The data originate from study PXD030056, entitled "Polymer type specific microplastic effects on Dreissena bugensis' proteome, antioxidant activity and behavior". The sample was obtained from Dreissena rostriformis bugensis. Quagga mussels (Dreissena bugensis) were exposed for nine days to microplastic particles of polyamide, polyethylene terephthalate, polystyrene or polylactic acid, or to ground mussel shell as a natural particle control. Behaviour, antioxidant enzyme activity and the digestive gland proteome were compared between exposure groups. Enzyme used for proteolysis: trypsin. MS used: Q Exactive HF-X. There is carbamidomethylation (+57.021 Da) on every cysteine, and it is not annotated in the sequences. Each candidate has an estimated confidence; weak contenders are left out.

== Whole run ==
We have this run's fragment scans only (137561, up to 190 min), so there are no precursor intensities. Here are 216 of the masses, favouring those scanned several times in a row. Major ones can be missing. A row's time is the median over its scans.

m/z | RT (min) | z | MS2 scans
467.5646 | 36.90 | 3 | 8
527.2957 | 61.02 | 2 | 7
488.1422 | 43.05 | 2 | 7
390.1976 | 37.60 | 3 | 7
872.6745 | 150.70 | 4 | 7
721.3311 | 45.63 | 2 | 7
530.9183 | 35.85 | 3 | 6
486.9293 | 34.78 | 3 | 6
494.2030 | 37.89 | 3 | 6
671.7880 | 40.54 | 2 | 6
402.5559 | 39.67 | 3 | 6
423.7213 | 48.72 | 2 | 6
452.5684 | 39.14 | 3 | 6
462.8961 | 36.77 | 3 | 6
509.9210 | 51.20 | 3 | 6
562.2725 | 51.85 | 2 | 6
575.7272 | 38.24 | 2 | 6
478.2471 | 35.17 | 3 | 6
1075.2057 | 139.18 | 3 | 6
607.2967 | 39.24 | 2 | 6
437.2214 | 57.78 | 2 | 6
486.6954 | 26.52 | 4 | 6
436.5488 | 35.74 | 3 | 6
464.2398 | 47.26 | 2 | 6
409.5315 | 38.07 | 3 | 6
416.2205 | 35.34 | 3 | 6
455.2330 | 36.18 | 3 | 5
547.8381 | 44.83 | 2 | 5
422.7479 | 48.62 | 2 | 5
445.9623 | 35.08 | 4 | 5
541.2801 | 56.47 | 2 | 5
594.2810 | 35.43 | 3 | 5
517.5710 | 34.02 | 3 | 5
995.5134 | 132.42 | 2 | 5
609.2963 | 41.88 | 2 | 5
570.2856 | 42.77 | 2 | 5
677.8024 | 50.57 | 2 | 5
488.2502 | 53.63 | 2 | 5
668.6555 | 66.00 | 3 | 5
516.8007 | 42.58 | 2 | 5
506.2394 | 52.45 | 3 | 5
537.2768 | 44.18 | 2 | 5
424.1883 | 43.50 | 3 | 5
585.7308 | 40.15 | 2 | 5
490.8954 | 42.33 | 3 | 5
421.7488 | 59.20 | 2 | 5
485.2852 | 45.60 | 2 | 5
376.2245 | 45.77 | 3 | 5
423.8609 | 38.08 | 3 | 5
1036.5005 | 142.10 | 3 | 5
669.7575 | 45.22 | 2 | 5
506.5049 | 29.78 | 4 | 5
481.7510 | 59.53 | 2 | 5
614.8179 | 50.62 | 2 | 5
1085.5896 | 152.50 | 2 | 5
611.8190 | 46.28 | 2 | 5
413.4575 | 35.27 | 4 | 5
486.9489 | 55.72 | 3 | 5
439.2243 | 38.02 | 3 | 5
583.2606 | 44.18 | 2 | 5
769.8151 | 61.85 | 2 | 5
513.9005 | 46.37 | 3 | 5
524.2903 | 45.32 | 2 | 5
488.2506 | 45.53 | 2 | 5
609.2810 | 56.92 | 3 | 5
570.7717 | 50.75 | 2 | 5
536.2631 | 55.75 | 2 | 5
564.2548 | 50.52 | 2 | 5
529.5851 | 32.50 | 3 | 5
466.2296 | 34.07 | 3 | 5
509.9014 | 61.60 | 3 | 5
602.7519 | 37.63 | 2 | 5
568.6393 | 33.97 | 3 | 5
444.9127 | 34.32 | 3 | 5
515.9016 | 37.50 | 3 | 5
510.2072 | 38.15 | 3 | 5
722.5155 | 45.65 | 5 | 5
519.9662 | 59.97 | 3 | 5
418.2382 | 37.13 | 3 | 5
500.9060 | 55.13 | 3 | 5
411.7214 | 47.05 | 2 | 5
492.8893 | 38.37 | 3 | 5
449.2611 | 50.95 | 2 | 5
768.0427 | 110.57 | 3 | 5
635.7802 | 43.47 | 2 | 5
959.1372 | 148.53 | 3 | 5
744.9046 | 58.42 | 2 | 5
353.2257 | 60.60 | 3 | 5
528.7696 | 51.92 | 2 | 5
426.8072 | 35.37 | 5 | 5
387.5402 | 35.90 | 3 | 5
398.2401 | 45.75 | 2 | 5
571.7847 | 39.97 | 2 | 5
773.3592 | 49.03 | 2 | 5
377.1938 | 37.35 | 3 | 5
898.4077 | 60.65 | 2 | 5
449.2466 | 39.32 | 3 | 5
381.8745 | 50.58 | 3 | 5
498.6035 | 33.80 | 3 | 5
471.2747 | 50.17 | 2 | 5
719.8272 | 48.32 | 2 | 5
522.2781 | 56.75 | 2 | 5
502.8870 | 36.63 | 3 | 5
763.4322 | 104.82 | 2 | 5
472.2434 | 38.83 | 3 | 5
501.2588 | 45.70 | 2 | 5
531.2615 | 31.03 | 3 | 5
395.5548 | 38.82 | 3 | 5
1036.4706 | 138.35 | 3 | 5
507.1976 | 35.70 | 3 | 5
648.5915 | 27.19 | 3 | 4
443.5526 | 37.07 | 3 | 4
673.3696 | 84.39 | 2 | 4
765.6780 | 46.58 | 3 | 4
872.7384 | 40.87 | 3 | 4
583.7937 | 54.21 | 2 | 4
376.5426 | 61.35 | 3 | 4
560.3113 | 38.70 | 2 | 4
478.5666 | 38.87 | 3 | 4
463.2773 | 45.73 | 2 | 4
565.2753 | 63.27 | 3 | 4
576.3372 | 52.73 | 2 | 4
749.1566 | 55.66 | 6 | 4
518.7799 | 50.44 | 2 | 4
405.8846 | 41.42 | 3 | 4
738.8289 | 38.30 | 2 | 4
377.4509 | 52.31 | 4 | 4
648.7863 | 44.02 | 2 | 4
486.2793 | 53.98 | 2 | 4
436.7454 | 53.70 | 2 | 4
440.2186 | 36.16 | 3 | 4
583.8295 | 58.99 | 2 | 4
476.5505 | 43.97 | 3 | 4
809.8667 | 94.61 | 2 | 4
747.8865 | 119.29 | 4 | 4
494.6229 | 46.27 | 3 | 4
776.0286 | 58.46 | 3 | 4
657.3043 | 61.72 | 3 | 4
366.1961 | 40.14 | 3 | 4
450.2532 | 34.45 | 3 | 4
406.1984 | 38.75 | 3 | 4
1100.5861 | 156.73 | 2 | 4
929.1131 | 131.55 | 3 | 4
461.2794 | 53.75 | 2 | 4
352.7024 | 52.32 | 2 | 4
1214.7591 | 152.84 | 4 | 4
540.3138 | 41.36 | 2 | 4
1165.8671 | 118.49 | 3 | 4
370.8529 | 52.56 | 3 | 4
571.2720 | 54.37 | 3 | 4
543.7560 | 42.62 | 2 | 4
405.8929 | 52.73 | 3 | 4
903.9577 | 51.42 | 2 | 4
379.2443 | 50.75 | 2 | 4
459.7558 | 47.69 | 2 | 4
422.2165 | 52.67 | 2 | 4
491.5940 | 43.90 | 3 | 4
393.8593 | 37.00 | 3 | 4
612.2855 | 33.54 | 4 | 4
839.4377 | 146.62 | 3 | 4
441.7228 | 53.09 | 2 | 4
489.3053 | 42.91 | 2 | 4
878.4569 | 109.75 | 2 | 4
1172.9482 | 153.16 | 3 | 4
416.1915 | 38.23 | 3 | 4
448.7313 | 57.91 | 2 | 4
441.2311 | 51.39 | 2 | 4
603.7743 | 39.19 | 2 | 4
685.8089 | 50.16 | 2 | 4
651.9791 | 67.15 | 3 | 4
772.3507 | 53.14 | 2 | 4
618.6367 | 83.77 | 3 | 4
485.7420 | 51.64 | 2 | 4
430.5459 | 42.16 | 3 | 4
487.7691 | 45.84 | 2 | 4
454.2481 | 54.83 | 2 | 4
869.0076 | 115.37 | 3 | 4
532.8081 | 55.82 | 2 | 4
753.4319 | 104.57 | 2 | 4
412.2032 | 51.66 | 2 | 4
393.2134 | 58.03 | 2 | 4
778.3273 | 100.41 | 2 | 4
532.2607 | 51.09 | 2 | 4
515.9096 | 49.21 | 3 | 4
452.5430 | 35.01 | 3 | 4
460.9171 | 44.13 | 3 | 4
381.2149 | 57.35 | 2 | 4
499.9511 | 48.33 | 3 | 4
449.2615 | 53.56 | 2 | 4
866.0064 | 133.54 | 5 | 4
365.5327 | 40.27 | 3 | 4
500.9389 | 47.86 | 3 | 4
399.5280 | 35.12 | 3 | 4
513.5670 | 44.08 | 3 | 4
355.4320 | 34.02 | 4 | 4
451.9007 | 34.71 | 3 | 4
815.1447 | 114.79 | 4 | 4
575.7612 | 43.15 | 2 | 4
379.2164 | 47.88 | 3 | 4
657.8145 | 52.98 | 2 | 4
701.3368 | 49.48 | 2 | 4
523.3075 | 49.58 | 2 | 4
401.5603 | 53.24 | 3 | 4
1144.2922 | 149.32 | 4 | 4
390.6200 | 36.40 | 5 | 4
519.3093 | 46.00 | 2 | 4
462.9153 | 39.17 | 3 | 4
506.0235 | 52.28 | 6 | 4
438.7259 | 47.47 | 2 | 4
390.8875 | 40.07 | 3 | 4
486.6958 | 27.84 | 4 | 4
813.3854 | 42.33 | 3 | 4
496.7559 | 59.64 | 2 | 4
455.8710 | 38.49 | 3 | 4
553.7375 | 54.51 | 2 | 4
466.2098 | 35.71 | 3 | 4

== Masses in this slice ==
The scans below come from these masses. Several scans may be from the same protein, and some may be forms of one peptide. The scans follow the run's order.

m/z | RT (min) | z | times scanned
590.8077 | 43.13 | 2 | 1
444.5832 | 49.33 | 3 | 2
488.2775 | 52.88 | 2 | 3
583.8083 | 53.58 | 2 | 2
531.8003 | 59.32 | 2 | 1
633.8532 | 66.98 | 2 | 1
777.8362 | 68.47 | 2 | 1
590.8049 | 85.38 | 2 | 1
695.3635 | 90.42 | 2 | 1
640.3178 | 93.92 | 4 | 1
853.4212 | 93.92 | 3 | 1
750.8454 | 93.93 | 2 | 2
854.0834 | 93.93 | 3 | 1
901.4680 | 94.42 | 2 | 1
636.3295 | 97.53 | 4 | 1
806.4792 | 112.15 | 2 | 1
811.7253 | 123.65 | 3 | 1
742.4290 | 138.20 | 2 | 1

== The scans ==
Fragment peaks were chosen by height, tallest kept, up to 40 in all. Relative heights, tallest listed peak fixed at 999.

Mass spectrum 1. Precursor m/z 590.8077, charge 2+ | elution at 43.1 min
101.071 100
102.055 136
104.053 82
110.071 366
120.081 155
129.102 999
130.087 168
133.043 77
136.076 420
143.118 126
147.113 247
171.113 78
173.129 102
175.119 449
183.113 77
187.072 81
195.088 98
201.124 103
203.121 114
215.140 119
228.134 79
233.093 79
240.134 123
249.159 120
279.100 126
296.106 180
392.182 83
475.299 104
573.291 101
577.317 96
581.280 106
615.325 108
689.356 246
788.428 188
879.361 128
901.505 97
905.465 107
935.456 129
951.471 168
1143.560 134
Fragment ions:
| m/z | ion |
|---|---|
| 175.119 | y1 |
| 136.076 | imm(Y) |
| 689.356 | y5 |
| 788.428 | y6 |
| 102.055 | imm(E) |
| 279.100 | b2 |
| 101.071 | imm(Q) |
| 901.505 | y7 |
| 392.182 | b3 |
Top hit: YDLVEEQKR isolated at M+1
Chance of being right: 98%

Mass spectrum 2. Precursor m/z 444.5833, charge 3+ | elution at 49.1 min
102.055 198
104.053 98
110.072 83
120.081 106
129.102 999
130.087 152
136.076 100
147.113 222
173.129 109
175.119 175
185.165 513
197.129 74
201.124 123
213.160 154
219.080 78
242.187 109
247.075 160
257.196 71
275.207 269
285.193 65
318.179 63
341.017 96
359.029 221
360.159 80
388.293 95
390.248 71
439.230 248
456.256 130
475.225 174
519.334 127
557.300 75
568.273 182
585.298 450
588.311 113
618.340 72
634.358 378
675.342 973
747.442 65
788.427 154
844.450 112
Fragment ions:
| m/z | ion |
|---|---|
| 129.102 | y1-H2O |
| 585.298 | b5 |
| 439.230 | b4-H2O |
| 147.113 | y1 |
| 102.055 | imm(E) |
| 568.273 | b5-NH3 |
| 130.087 | y1-NH3 |
| 519.334 | y4 |
| 242.187 | y2-H2O |
| 104.053 | imm(M) |
| 557.300 | a5 |
| 747.442 | y6 |
Top hit: KAQEQVEKMIK
Chance of being right: 75%

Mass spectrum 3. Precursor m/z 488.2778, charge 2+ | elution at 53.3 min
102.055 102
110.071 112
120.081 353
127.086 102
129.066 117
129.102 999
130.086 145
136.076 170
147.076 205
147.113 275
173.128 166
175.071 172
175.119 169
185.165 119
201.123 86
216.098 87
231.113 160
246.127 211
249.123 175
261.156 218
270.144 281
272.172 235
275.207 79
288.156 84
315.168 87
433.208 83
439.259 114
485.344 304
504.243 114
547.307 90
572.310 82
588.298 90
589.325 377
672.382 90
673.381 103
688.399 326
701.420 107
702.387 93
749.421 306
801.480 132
Fragment ions:
| m/z | ion |
|---|---|
| 129.102 | y1-H2O |
| 589.325 | y5 |
| 688.399 | y6 |
| 270.144 | b3-H2O |
| 147.113 | y1 |
| 261.156 | y2 |
| 147.076 | a2 |
| 175.071 | b2 |
| 130.086 | y1-NH3 |
| 801.480 | y7 |
| 315.168 | internal-VNT |
| 288.156 | b3 |
Top hit: SSLVNTINK
Chance of being right: 99%

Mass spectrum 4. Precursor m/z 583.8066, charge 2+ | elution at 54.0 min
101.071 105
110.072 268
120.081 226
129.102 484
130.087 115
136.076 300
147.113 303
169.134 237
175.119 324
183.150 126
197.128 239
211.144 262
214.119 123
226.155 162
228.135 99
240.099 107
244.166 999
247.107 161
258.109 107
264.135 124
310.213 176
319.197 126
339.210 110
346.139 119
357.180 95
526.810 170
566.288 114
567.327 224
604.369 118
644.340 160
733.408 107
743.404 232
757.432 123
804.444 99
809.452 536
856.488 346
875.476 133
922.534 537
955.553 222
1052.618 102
Fragment ions:
| m/z | ion |
|---|---|
| 129.102 | y1-H2O |
| 147.113 | y1 |
| 136.076 | imm(Y) |
| 875.476 | y9 |
| 319.197 | y3 |
| 264.135 | a2 |
| 346.139 | b3-NH3 |
| 604.369 | y6 |
| 130.087 | y1-NH3 |
| 733.408 | y7 |
| 101.071 | a1 |
| 804.444 | y8 |
Top hit: QYAAESVVTAK
Chance of being right: 99%
Another precursor seems to contribute: IPVIVERDPK, charge 2, m/z 583.35; its peaks: b2 211.144, y2 244.166, b3 310.213, y6 743.404, y7 856.488, b8 922.534, y8 955.553

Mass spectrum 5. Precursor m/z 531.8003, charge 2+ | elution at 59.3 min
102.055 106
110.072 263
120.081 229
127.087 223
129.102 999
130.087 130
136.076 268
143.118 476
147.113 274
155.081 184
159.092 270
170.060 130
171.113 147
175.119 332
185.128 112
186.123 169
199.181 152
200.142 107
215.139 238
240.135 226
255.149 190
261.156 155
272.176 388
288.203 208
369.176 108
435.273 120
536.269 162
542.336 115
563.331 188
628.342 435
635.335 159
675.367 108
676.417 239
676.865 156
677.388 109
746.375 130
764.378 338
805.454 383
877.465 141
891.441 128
Fragment ions:
| m/z | ion |
|---|---|
| 805.454 | y6 |
| 175.119 | y1 |
| 676.417 | y5 |
| 120.081 | imm(F) |
| 240.135 | b2-H2O |
| 288.203 | y2 |
| 563.331 | y4 |
| 435.273 | y3 |
| 369.176 | b3-H2O |
| 102.055 | a1 |
Top hit: EKEIQFLR
Chance of being right: 98%

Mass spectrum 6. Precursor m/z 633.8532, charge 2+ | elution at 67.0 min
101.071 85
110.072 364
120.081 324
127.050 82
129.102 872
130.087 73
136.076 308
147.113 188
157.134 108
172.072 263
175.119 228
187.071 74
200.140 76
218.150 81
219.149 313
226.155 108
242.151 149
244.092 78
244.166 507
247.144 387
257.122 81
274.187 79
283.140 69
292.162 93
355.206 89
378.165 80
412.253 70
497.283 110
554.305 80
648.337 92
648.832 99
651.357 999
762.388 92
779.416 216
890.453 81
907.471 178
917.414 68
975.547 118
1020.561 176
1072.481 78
Fragment ions:
| m/z | ion |
|---|---|
| 651.357 | y6 |
| 247.144 | b2 |
| 120.081 | imm(F) |
| 219.149 | a2 |
| 175.119 | y1 |
| 779.416 | y7 |
| 907.471 | y8 |
| 1020.561 | y9 |
| 242.151 | internal-LQ |
| 497.283 | y4 |
| 762.388 | y7-NH3 |
| 101.071 | imm(Q) |
| 257.122 | internal-QQ |
| 890.453 | y8-NH3 |
| 554.305 | y5 |
| 283.140 | internal-QPG |
Top hit: VFLQQPGPPQR
Chance of being right: 99%

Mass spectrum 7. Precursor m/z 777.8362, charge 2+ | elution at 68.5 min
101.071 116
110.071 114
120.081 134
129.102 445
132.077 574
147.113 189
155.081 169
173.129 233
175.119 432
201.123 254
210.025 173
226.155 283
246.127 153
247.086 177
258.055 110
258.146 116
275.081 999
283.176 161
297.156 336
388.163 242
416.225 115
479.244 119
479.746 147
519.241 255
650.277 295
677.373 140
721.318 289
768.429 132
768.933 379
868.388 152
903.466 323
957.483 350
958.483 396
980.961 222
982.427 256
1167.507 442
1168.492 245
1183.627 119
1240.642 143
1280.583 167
Fragment ions:
| m/z | ion |
|---|---|
| 275.081 | b2 |
| 129.102 | y1-H2O |
| 1167.507 | y10 |
| 650.277 | y5 |
| 721.318 | y6 |
| 982.427 | y8 |
| 519.241 | y4 |
| 388.163 | b3 |
| 147.113 | y1 |
| 247.086 | a2 |
| 1280.583 | y11 |
| 868.388 | y7 |
| 120.081 | imm(F) |
| 258.146 | y2-H2O |
| 101.071 | imm(Q) |
| 258.055 | b2-NH3 |
Top hit: NCIGQNFAMNEEK
Chance of being right: 99%

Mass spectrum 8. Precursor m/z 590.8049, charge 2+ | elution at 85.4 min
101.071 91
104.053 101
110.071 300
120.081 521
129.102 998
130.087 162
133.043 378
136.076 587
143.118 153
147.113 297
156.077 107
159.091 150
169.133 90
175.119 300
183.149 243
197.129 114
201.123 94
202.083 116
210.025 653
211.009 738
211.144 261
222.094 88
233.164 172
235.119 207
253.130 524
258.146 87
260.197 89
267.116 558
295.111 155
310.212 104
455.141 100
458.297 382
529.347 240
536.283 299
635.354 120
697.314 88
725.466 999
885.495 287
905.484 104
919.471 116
Fragment ions:
| m/z | ion |
|---|---|
| 725.466 | y7 |
| 136.076 | imm(Y) |
| 267.116 | a2 |
| 133.043 | imm(C(cam)) |
| 175.119 | y1 |
| 885.495 | y8 |
| 529.347 | y5 |
| 295.111 | b2 |
| 104.053 | imm(M) |
| 455.141 | b3 |
Top hit: MYCPVAIVAR isolated at M+1
Chance of being right: 70%

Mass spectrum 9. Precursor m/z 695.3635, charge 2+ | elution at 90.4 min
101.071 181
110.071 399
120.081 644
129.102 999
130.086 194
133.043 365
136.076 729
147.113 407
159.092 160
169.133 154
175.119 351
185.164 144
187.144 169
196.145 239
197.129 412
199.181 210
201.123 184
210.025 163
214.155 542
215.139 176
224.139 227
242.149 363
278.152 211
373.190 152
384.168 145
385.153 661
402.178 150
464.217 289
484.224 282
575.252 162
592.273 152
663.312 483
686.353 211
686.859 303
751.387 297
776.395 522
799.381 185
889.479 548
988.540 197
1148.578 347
Fragment ions:
| m/z | ion |
|---|---|
| 129.102 | y1-H2O |
| 385.153 | b3-NH3 |
| 889.479 | y8 |
| 214.155 | a2 |
| 776.395 | y7 |
| 663.312 | y6 |
| 147.113 | y1 |
| 133.043 | imm(C(cam)) |
| 242.149 | b2 |
| 1148.578 | y10 |
| 686.859 | parent-H2O^2+ 13C |
| 464.217 | y4 |
| 484.224 | b4-NH3 |
| 224.139 | b2-H2O |
| 686.353 | parent-H2O^2+ |
| 278.152 | y2 |
| 988.540 | y9 |
| 130.086 | y1-NH3 |
| 101.071 | a1 |
| 575.252 | y5-NH3 |
| 373.190 | internal-LCV |
| 592.273 | y5 |
| 402.178 | b3 |
| 384.168 | b3-H2O |
Top hit: QLCVILAQGEMK
Chance of being right: 99%

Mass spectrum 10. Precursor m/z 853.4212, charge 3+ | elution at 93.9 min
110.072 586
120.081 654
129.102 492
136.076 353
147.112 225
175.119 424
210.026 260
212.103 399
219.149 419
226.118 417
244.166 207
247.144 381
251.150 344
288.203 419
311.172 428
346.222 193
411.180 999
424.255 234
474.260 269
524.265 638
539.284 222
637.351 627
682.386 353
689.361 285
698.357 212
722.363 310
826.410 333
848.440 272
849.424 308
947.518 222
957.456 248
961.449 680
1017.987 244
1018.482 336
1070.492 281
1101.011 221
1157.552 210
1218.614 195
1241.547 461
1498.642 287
Fragment ions:
| m/z | ion |
|---|---|
| 411.180 | b3 |
| 961.449 | y18^2+ |
| 524.265 | b4 |
| 637.351 | b5 |
| 110.072 | imm(H) |
| 1241.547 | y11 |
| 311.172 | internal-PNV |
| 175.119 | y1 |
| 288.203 | y2 |
| 212.103 | internal-PN |
| 251.150 | internal-LH |
| 1018.482 | y19^2+ 13C |
| 826.410 | y7 |
| 1498.642 | y14 |
| 689.361 | y6 |
| 1070.492 | y9 |
| 848.440 | b7 |
| 474.260 | b8^2+ |
| 1017.987 | y19^2+ |
| 424.255 | internal-LPNV |
| 947.518 | b8 |
| 539.284 | internal-PNVID |
Top hit: CLHLLPNVIDAAGNEDHNSAELR
Chance of being right: 99%

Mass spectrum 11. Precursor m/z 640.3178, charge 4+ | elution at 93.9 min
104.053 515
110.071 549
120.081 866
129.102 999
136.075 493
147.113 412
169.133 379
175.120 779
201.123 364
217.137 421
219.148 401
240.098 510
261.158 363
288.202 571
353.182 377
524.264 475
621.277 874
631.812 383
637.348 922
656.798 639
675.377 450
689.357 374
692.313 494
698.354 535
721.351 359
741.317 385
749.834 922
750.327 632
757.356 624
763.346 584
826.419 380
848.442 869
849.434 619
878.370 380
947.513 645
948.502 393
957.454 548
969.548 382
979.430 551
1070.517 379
The same neutral mass as scan 10, at another charge and at about the same time. Shared peaks include scan 10's b4, b5, b7, b8, y1, y2, y6 and y7.
Fragment ions:
| m/z | ion |
|---|---|
| 749.834 | y14^2+ |
| 637.348 | b5 |
| 621.277 | y11^2+ |
| 848.442 | b7 |
| 175.120 | y1 |
| 947.513 | b8 |
| 656.798 | y12^2+ |
| 288.202 | y2 |
| 110.071 | imm(H) |
| 692.313 | y13^2+ |
| 524.264 | b4 |
| 741.317 | y14-NH3^2+ |
| 826.419 | y7 |
| 689.357 | y6 |
Top hit: CLHLLPNVIDAAGNEDHNSAELR
Chance of being right: 99%

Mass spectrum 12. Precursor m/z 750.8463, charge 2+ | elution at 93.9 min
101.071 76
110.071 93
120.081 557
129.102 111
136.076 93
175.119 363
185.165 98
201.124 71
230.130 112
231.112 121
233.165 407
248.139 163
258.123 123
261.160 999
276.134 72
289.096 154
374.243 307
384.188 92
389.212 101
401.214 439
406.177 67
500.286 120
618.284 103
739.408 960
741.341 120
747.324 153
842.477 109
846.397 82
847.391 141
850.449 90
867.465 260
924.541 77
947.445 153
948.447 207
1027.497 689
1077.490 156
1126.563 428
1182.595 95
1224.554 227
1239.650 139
Fragment ions:
| m/z | ion |
|---|---|
| 120.081 | imm(F) |
| 175.119 | y1 |
| 948.447 | y8 13C |
| 248.139 | a2 |
| 747.324 | y6 |
| 947.445 | y8 |
| 258.123 | b2-H2O |
| 741.341 | parent-NH3^2+ |
| 618.284 | y5 |
| 389.212 | y3 |
| 846.397 | y7 |
| 101.071 | a1 |
| 276.134 | b2 |
| 406.177 | b3-NH3 |
Top hit: QFFETVENDVDR isolated at M+2
Chance of being right: 99%

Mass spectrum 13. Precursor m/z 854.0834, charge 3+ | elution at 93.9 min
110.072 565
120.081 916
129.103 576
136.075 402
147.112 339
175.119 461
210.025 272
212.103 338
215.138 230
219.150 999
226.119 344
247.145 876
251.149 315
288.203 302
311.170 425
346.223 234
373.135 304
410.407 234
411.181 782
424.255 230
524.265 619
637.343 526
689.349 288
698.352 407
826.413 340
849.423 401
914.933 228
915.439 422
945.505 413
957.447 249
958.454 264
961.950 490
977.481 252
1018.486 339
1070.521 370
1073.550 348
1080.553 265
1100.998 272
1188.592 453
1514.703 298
Fragment ions:
| m/z | ion |
|---|---|
| 411.181 | b3 |
| 524.265 | b4 |
| 110.072 | imm(H) |
| 637.343 | b5 |
| 961.950 | y18^2+ |
| 175.119 | y1 |
| 849.423 | b7 |
| 826.413 | y7 |
| 1018.486 | y19^2+ |
| 288.203 | y2 |
| 689.349 | y6 |
Top hit: CLHLLPN(deam)VIDAAGNEDHNSAELR isolated at M+1
Chance of being right: 85%

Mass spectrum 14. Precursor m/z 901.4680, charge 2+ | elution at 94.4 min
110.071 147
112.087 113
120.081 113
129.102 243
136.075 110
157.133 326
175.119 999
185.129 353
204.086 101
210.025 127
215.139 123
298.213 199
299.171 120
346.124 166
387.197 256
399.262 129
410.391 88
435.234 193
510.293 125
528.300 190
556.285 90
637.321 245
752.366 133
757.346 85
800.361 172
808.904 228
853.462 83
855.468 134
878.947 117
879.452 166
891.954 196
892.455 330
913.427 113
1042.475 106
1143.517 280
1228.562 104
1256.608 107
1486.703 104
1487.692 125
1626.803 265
Fragment ions:
| m/z | ion |
|---|---|
| 175.119 | y1 |
| 185.129 | b2 |
| 892.455 | parent-NH3^2+ |
| 157.133 | a2 |
| 1143.517 | y9-NH3 |
| 1626.803 | b14 |
| 387.197 | y3 |
| 637.321 | y10^2+ |
| 808.904 | y13^2+ |
| 298.213 | b3 |
| 891.954 | parent-H2O^2+ |
| 528.300 | b5 |
| 800.361 | y6-NH3 |
| 752.366 | y12^2+ |
| 399.262 | b4 |
| 510.293 | b5-H2O |
| 215.139 | internal-LT |
| 112.087 | imm(R-NH3) |
| 913.427 | y7-NH3 |
| 1256.608 | y10-NH3 |
| 1042.475 | y8-NH3 |
| 1486.703 | y12-NH3 |
| 853.462 | b8-H2O |
Top hit: AILTEITELCNRPDR isolated at M+1
Chance of being right: 90%

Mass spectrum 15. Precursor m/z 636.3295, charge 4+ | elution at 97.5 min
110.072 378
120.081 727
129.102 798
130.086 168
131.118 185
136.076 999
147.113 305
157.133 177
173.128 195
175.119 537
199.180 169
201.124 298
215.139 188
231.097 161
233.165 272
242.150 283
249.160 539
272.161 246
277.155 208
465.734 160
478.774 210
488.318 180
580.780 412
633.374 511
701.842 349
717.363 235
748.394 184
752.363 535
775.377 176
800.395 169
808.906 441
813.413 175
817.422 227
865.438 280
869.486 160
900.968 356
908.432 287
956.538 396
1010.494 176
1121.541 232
Fragment ions:
| m/z | ion |
|---|---|
| 175.119 | y1 |
| 752.363 | y12^2+ |
| 808.906 | y13^2+ |
| 580.780 | y9^2+ |
| 900.968 | y15^2+ |
| 701.842 | y11^2+ |
| 242.150 | b2 |
| 813.413 | b7 |
| 800.395 | y13-NH3^2+ |
| 465.734 | y7^2+ |
Top hit: IQEENKAILTEITELCNRPDR
Chance of being right: 90%

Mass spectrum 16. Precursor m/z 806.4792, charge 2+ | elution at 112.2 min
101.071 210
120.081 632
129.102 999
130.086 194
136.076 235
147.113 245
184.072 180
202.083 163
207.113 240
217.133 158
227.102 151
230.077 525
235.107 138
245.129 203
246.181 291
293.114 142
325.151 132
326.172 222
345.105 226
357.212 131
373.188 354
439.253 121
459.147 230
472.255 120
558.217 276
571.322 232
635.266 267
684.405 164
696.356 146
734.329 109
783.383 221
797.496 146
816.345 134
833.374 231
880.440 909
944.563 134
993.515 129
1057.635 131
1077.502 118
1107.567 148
Fragment ions:
| m/z | ion |
|---|---|
| 129.102 | y1-H2O |
| 120.081 | imm(F) |
| 147.113 | y1 |
| 571.322 | y7 |
| 130.086 | y1-NH3 |
| 684.405 | y8 |
| 797.496 | y9 |
| 944.563 | y10 |
| 1057.635 | y11 |
Top hit: KTPEVLFLLGGPGVGK
Chance of being right: 90%
Another precursor seems to contribute: NDDNVKFPFQVSFSDENKNLPSGTYEVK, charge 4, m/z 805.38; its peaks: b2 230.077, y2 246.181, b3 345.105, b4 459.147, b5 558.217, y6 696.356, y8 880.440, b9 1077.502, y10 1107.567

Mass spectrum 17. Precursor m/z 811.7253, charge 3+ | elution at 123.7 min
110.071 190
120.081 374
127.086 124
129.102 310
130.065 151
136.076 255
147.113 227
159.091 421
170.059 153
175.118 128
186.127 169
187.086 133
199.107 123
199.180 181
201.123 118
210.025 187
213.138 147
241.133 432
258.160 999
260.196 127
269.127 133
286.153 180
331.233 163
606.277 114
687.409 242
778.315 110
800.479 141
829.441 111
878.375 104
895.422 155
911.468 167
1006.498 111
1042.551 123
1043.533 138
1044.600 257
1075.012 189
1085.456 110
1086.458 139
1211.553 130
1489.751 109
Fragment ions:
| m/z | ion |
|---|---|
| 258.160 | a2 |
| 159.091 | imm(W) |
| 120.081 | imm(F) |
| 129.102 | y1-H2O |
| 1044.600 | y9 |
| 136.076 | imm(Y) |
| 687.409 | y6 |
| 147.113 | y1 |
| 110.071 | imm(H) |
| 286.153 | b2 |
| 331.233 | y3 |
| 800.479 | y7 |
| 260.196 | y2 |
| 1489.751 | y13 |
Top hit: WVSYVDGHSEDNPFIENIALK
Chance of being right: 90%

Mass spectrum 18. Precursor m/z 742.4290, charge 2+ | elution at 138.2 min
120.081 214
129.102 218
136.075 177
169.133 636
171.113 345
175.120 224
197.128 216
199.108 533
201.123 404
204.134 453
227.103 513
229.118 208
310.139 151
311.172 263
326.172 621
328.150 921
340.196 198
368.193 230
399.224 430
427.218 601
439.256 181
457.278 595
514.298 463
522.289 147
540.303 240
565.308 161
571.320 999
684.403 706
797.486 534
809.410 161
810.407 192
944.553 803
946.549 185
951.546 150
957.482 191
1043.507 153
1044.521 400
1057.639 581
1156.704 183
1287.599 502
Relative to scan 16, this peptide measures about 128.10 Da lighter. The peaks in common include that scan's y7, y8, y9, y10 and y11.
Fragment ions:
| m/z | ion |
|---|---|
| 571.320 | y7 |
| 328.150 | b3 |
| 944.553 | y10 |
| 684.403 | y8 |
| 326.172 | internal-PEV |
| 427.218 | b4 |
| 457.278 | y5 |
| 1057.639 | y11 |
| 797.486 | y9 |
| 199.108 | b2 |
| 227.103 | internal-PE |
| 514.298 | y6 |
| 204.134 | y2 |
| 399.224 | a4 |
| 201.123 | internal-EV-CO |
| 171.113 | a2 |
| 311.172 | internal-GPGV |
| 540.303 | b5 |
| 129.102 | y1-H2O |
| 120.081 | imm(F) |
| 229.118 | internal-EV |
| 1156.704 | y12 |
| 439.256 | internal-PEVL |
| 310.139 | b3-H2O |
| 522.289 | b5-H2O |
Top hit: TPEVLFLLGGPGVGK
Chance of being right: 99%

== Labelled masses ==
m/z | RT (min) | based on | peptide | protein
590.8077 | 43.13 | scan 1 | YDLVEEQKR isolated at M+1 | Uncharacterized protein (A0A9D4FPE1)
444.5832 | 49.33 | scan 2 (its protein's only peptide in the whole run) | KAQEQVEKMIK (uncertain) | Nucleolar protein 12 (A0A9D4M217), if the peptide is right (rests on one peptide)
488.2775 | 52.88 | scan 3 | SSLVNTINK | Uncharacterized protein (A0A9D4FPE1)
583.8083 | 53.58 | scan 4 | QYAAESVVTAK | G kinase-anchoring protein 1 (A0A9D4K5S1)
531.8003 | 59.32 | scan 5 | EKEIQFLR | G kinase-anchoring protein 1 (A0A9D4K5S1)
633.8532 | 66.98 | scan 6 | VFLQQPGPPQR | Cytochrome P450 (A0A9D4M6Z3)
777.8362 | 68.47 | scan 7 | NCIGQNFAMNEEK | Cytochrome P450 (A0A9D4M6Z3)
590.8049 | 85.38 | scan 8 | MYCPVAIVAR isolated at M+1 (uncertain) | Cytochrome P450 (A0A9D4M6Z3), if the peptide is right
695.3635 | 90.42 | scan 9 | QLCVILAQGEMK | G kinase-anchoring protein 1 (A0A9D4K5S1)
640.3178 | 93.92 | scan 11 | CLHLLPNVIDAAGNEDHNSAELR | Uncharacterized protein (A0A9D4FPE1)
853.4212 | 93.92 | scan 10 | CLHLLPNVIDAAGNEDHNSAELR | Uncharacterized protein (A0A9D4FPE1)
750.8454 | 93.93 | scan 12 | QFFETVENDVDR isolated at M+2 | G kinase-anchoring protein 1 (A0A9D4K5S1)
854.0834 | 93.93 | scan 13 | CLHLLPN(deam)VIDAAGNEDHNSAELR isolated at M+1 | Uncharacterized protein (A0A9D4FPE1)
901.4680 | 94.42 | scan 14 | AILTEITELCNRPDR isolated at M+1 | Uncharacterized protein (A0A9D4FPE1)
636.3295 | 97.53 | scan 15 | IQEENKAILTEITELCNRPDR | Uncharacterized protein (A0A9D4FPE1)
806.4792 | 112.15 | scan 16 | KTPEVLFLLGGPGVGK | Uncharacterized protein (A0A9D4FPE1)
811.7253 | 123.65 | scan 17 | WVSYVDGHSEDNPFIENIALK | Uncharacterized protein (A0A9D4FPE1)
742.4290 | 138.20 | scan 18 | TPEVLFLLGGPGVGK | Uncharacterized protein (A0A9D4FPE1)

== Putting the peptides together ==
- Scans 1, 3, 10, 11, 13, 14, 15, 16, 17 and 18: 8 peptides of Uncharacterized protein (DPMN_154149, A0A9D4FPE1, Dreissena polymorpha). These scans cover residues 21-66, 114-136, 229-237 and 276-296 of its 370 residues.
- Scans 4, 5, 9 and 12: 4 peptides of G kinase-anchoring protein 1 (DPMN_106897, A0A9D4K5S1, Dreissena polymorpha). These scans cover residues 195-206, 220-230, 239-246 and 265-276 of its 329 residues.
- Scans 6 and 7: 2 peptides of Cytochrome P450 (DPMN_035140, A0A9D4M6Z3, Dreissena polymorpha). These scans cover residues 52-62 and 469-481 of its 531 residues. Scan 8 may belong here too.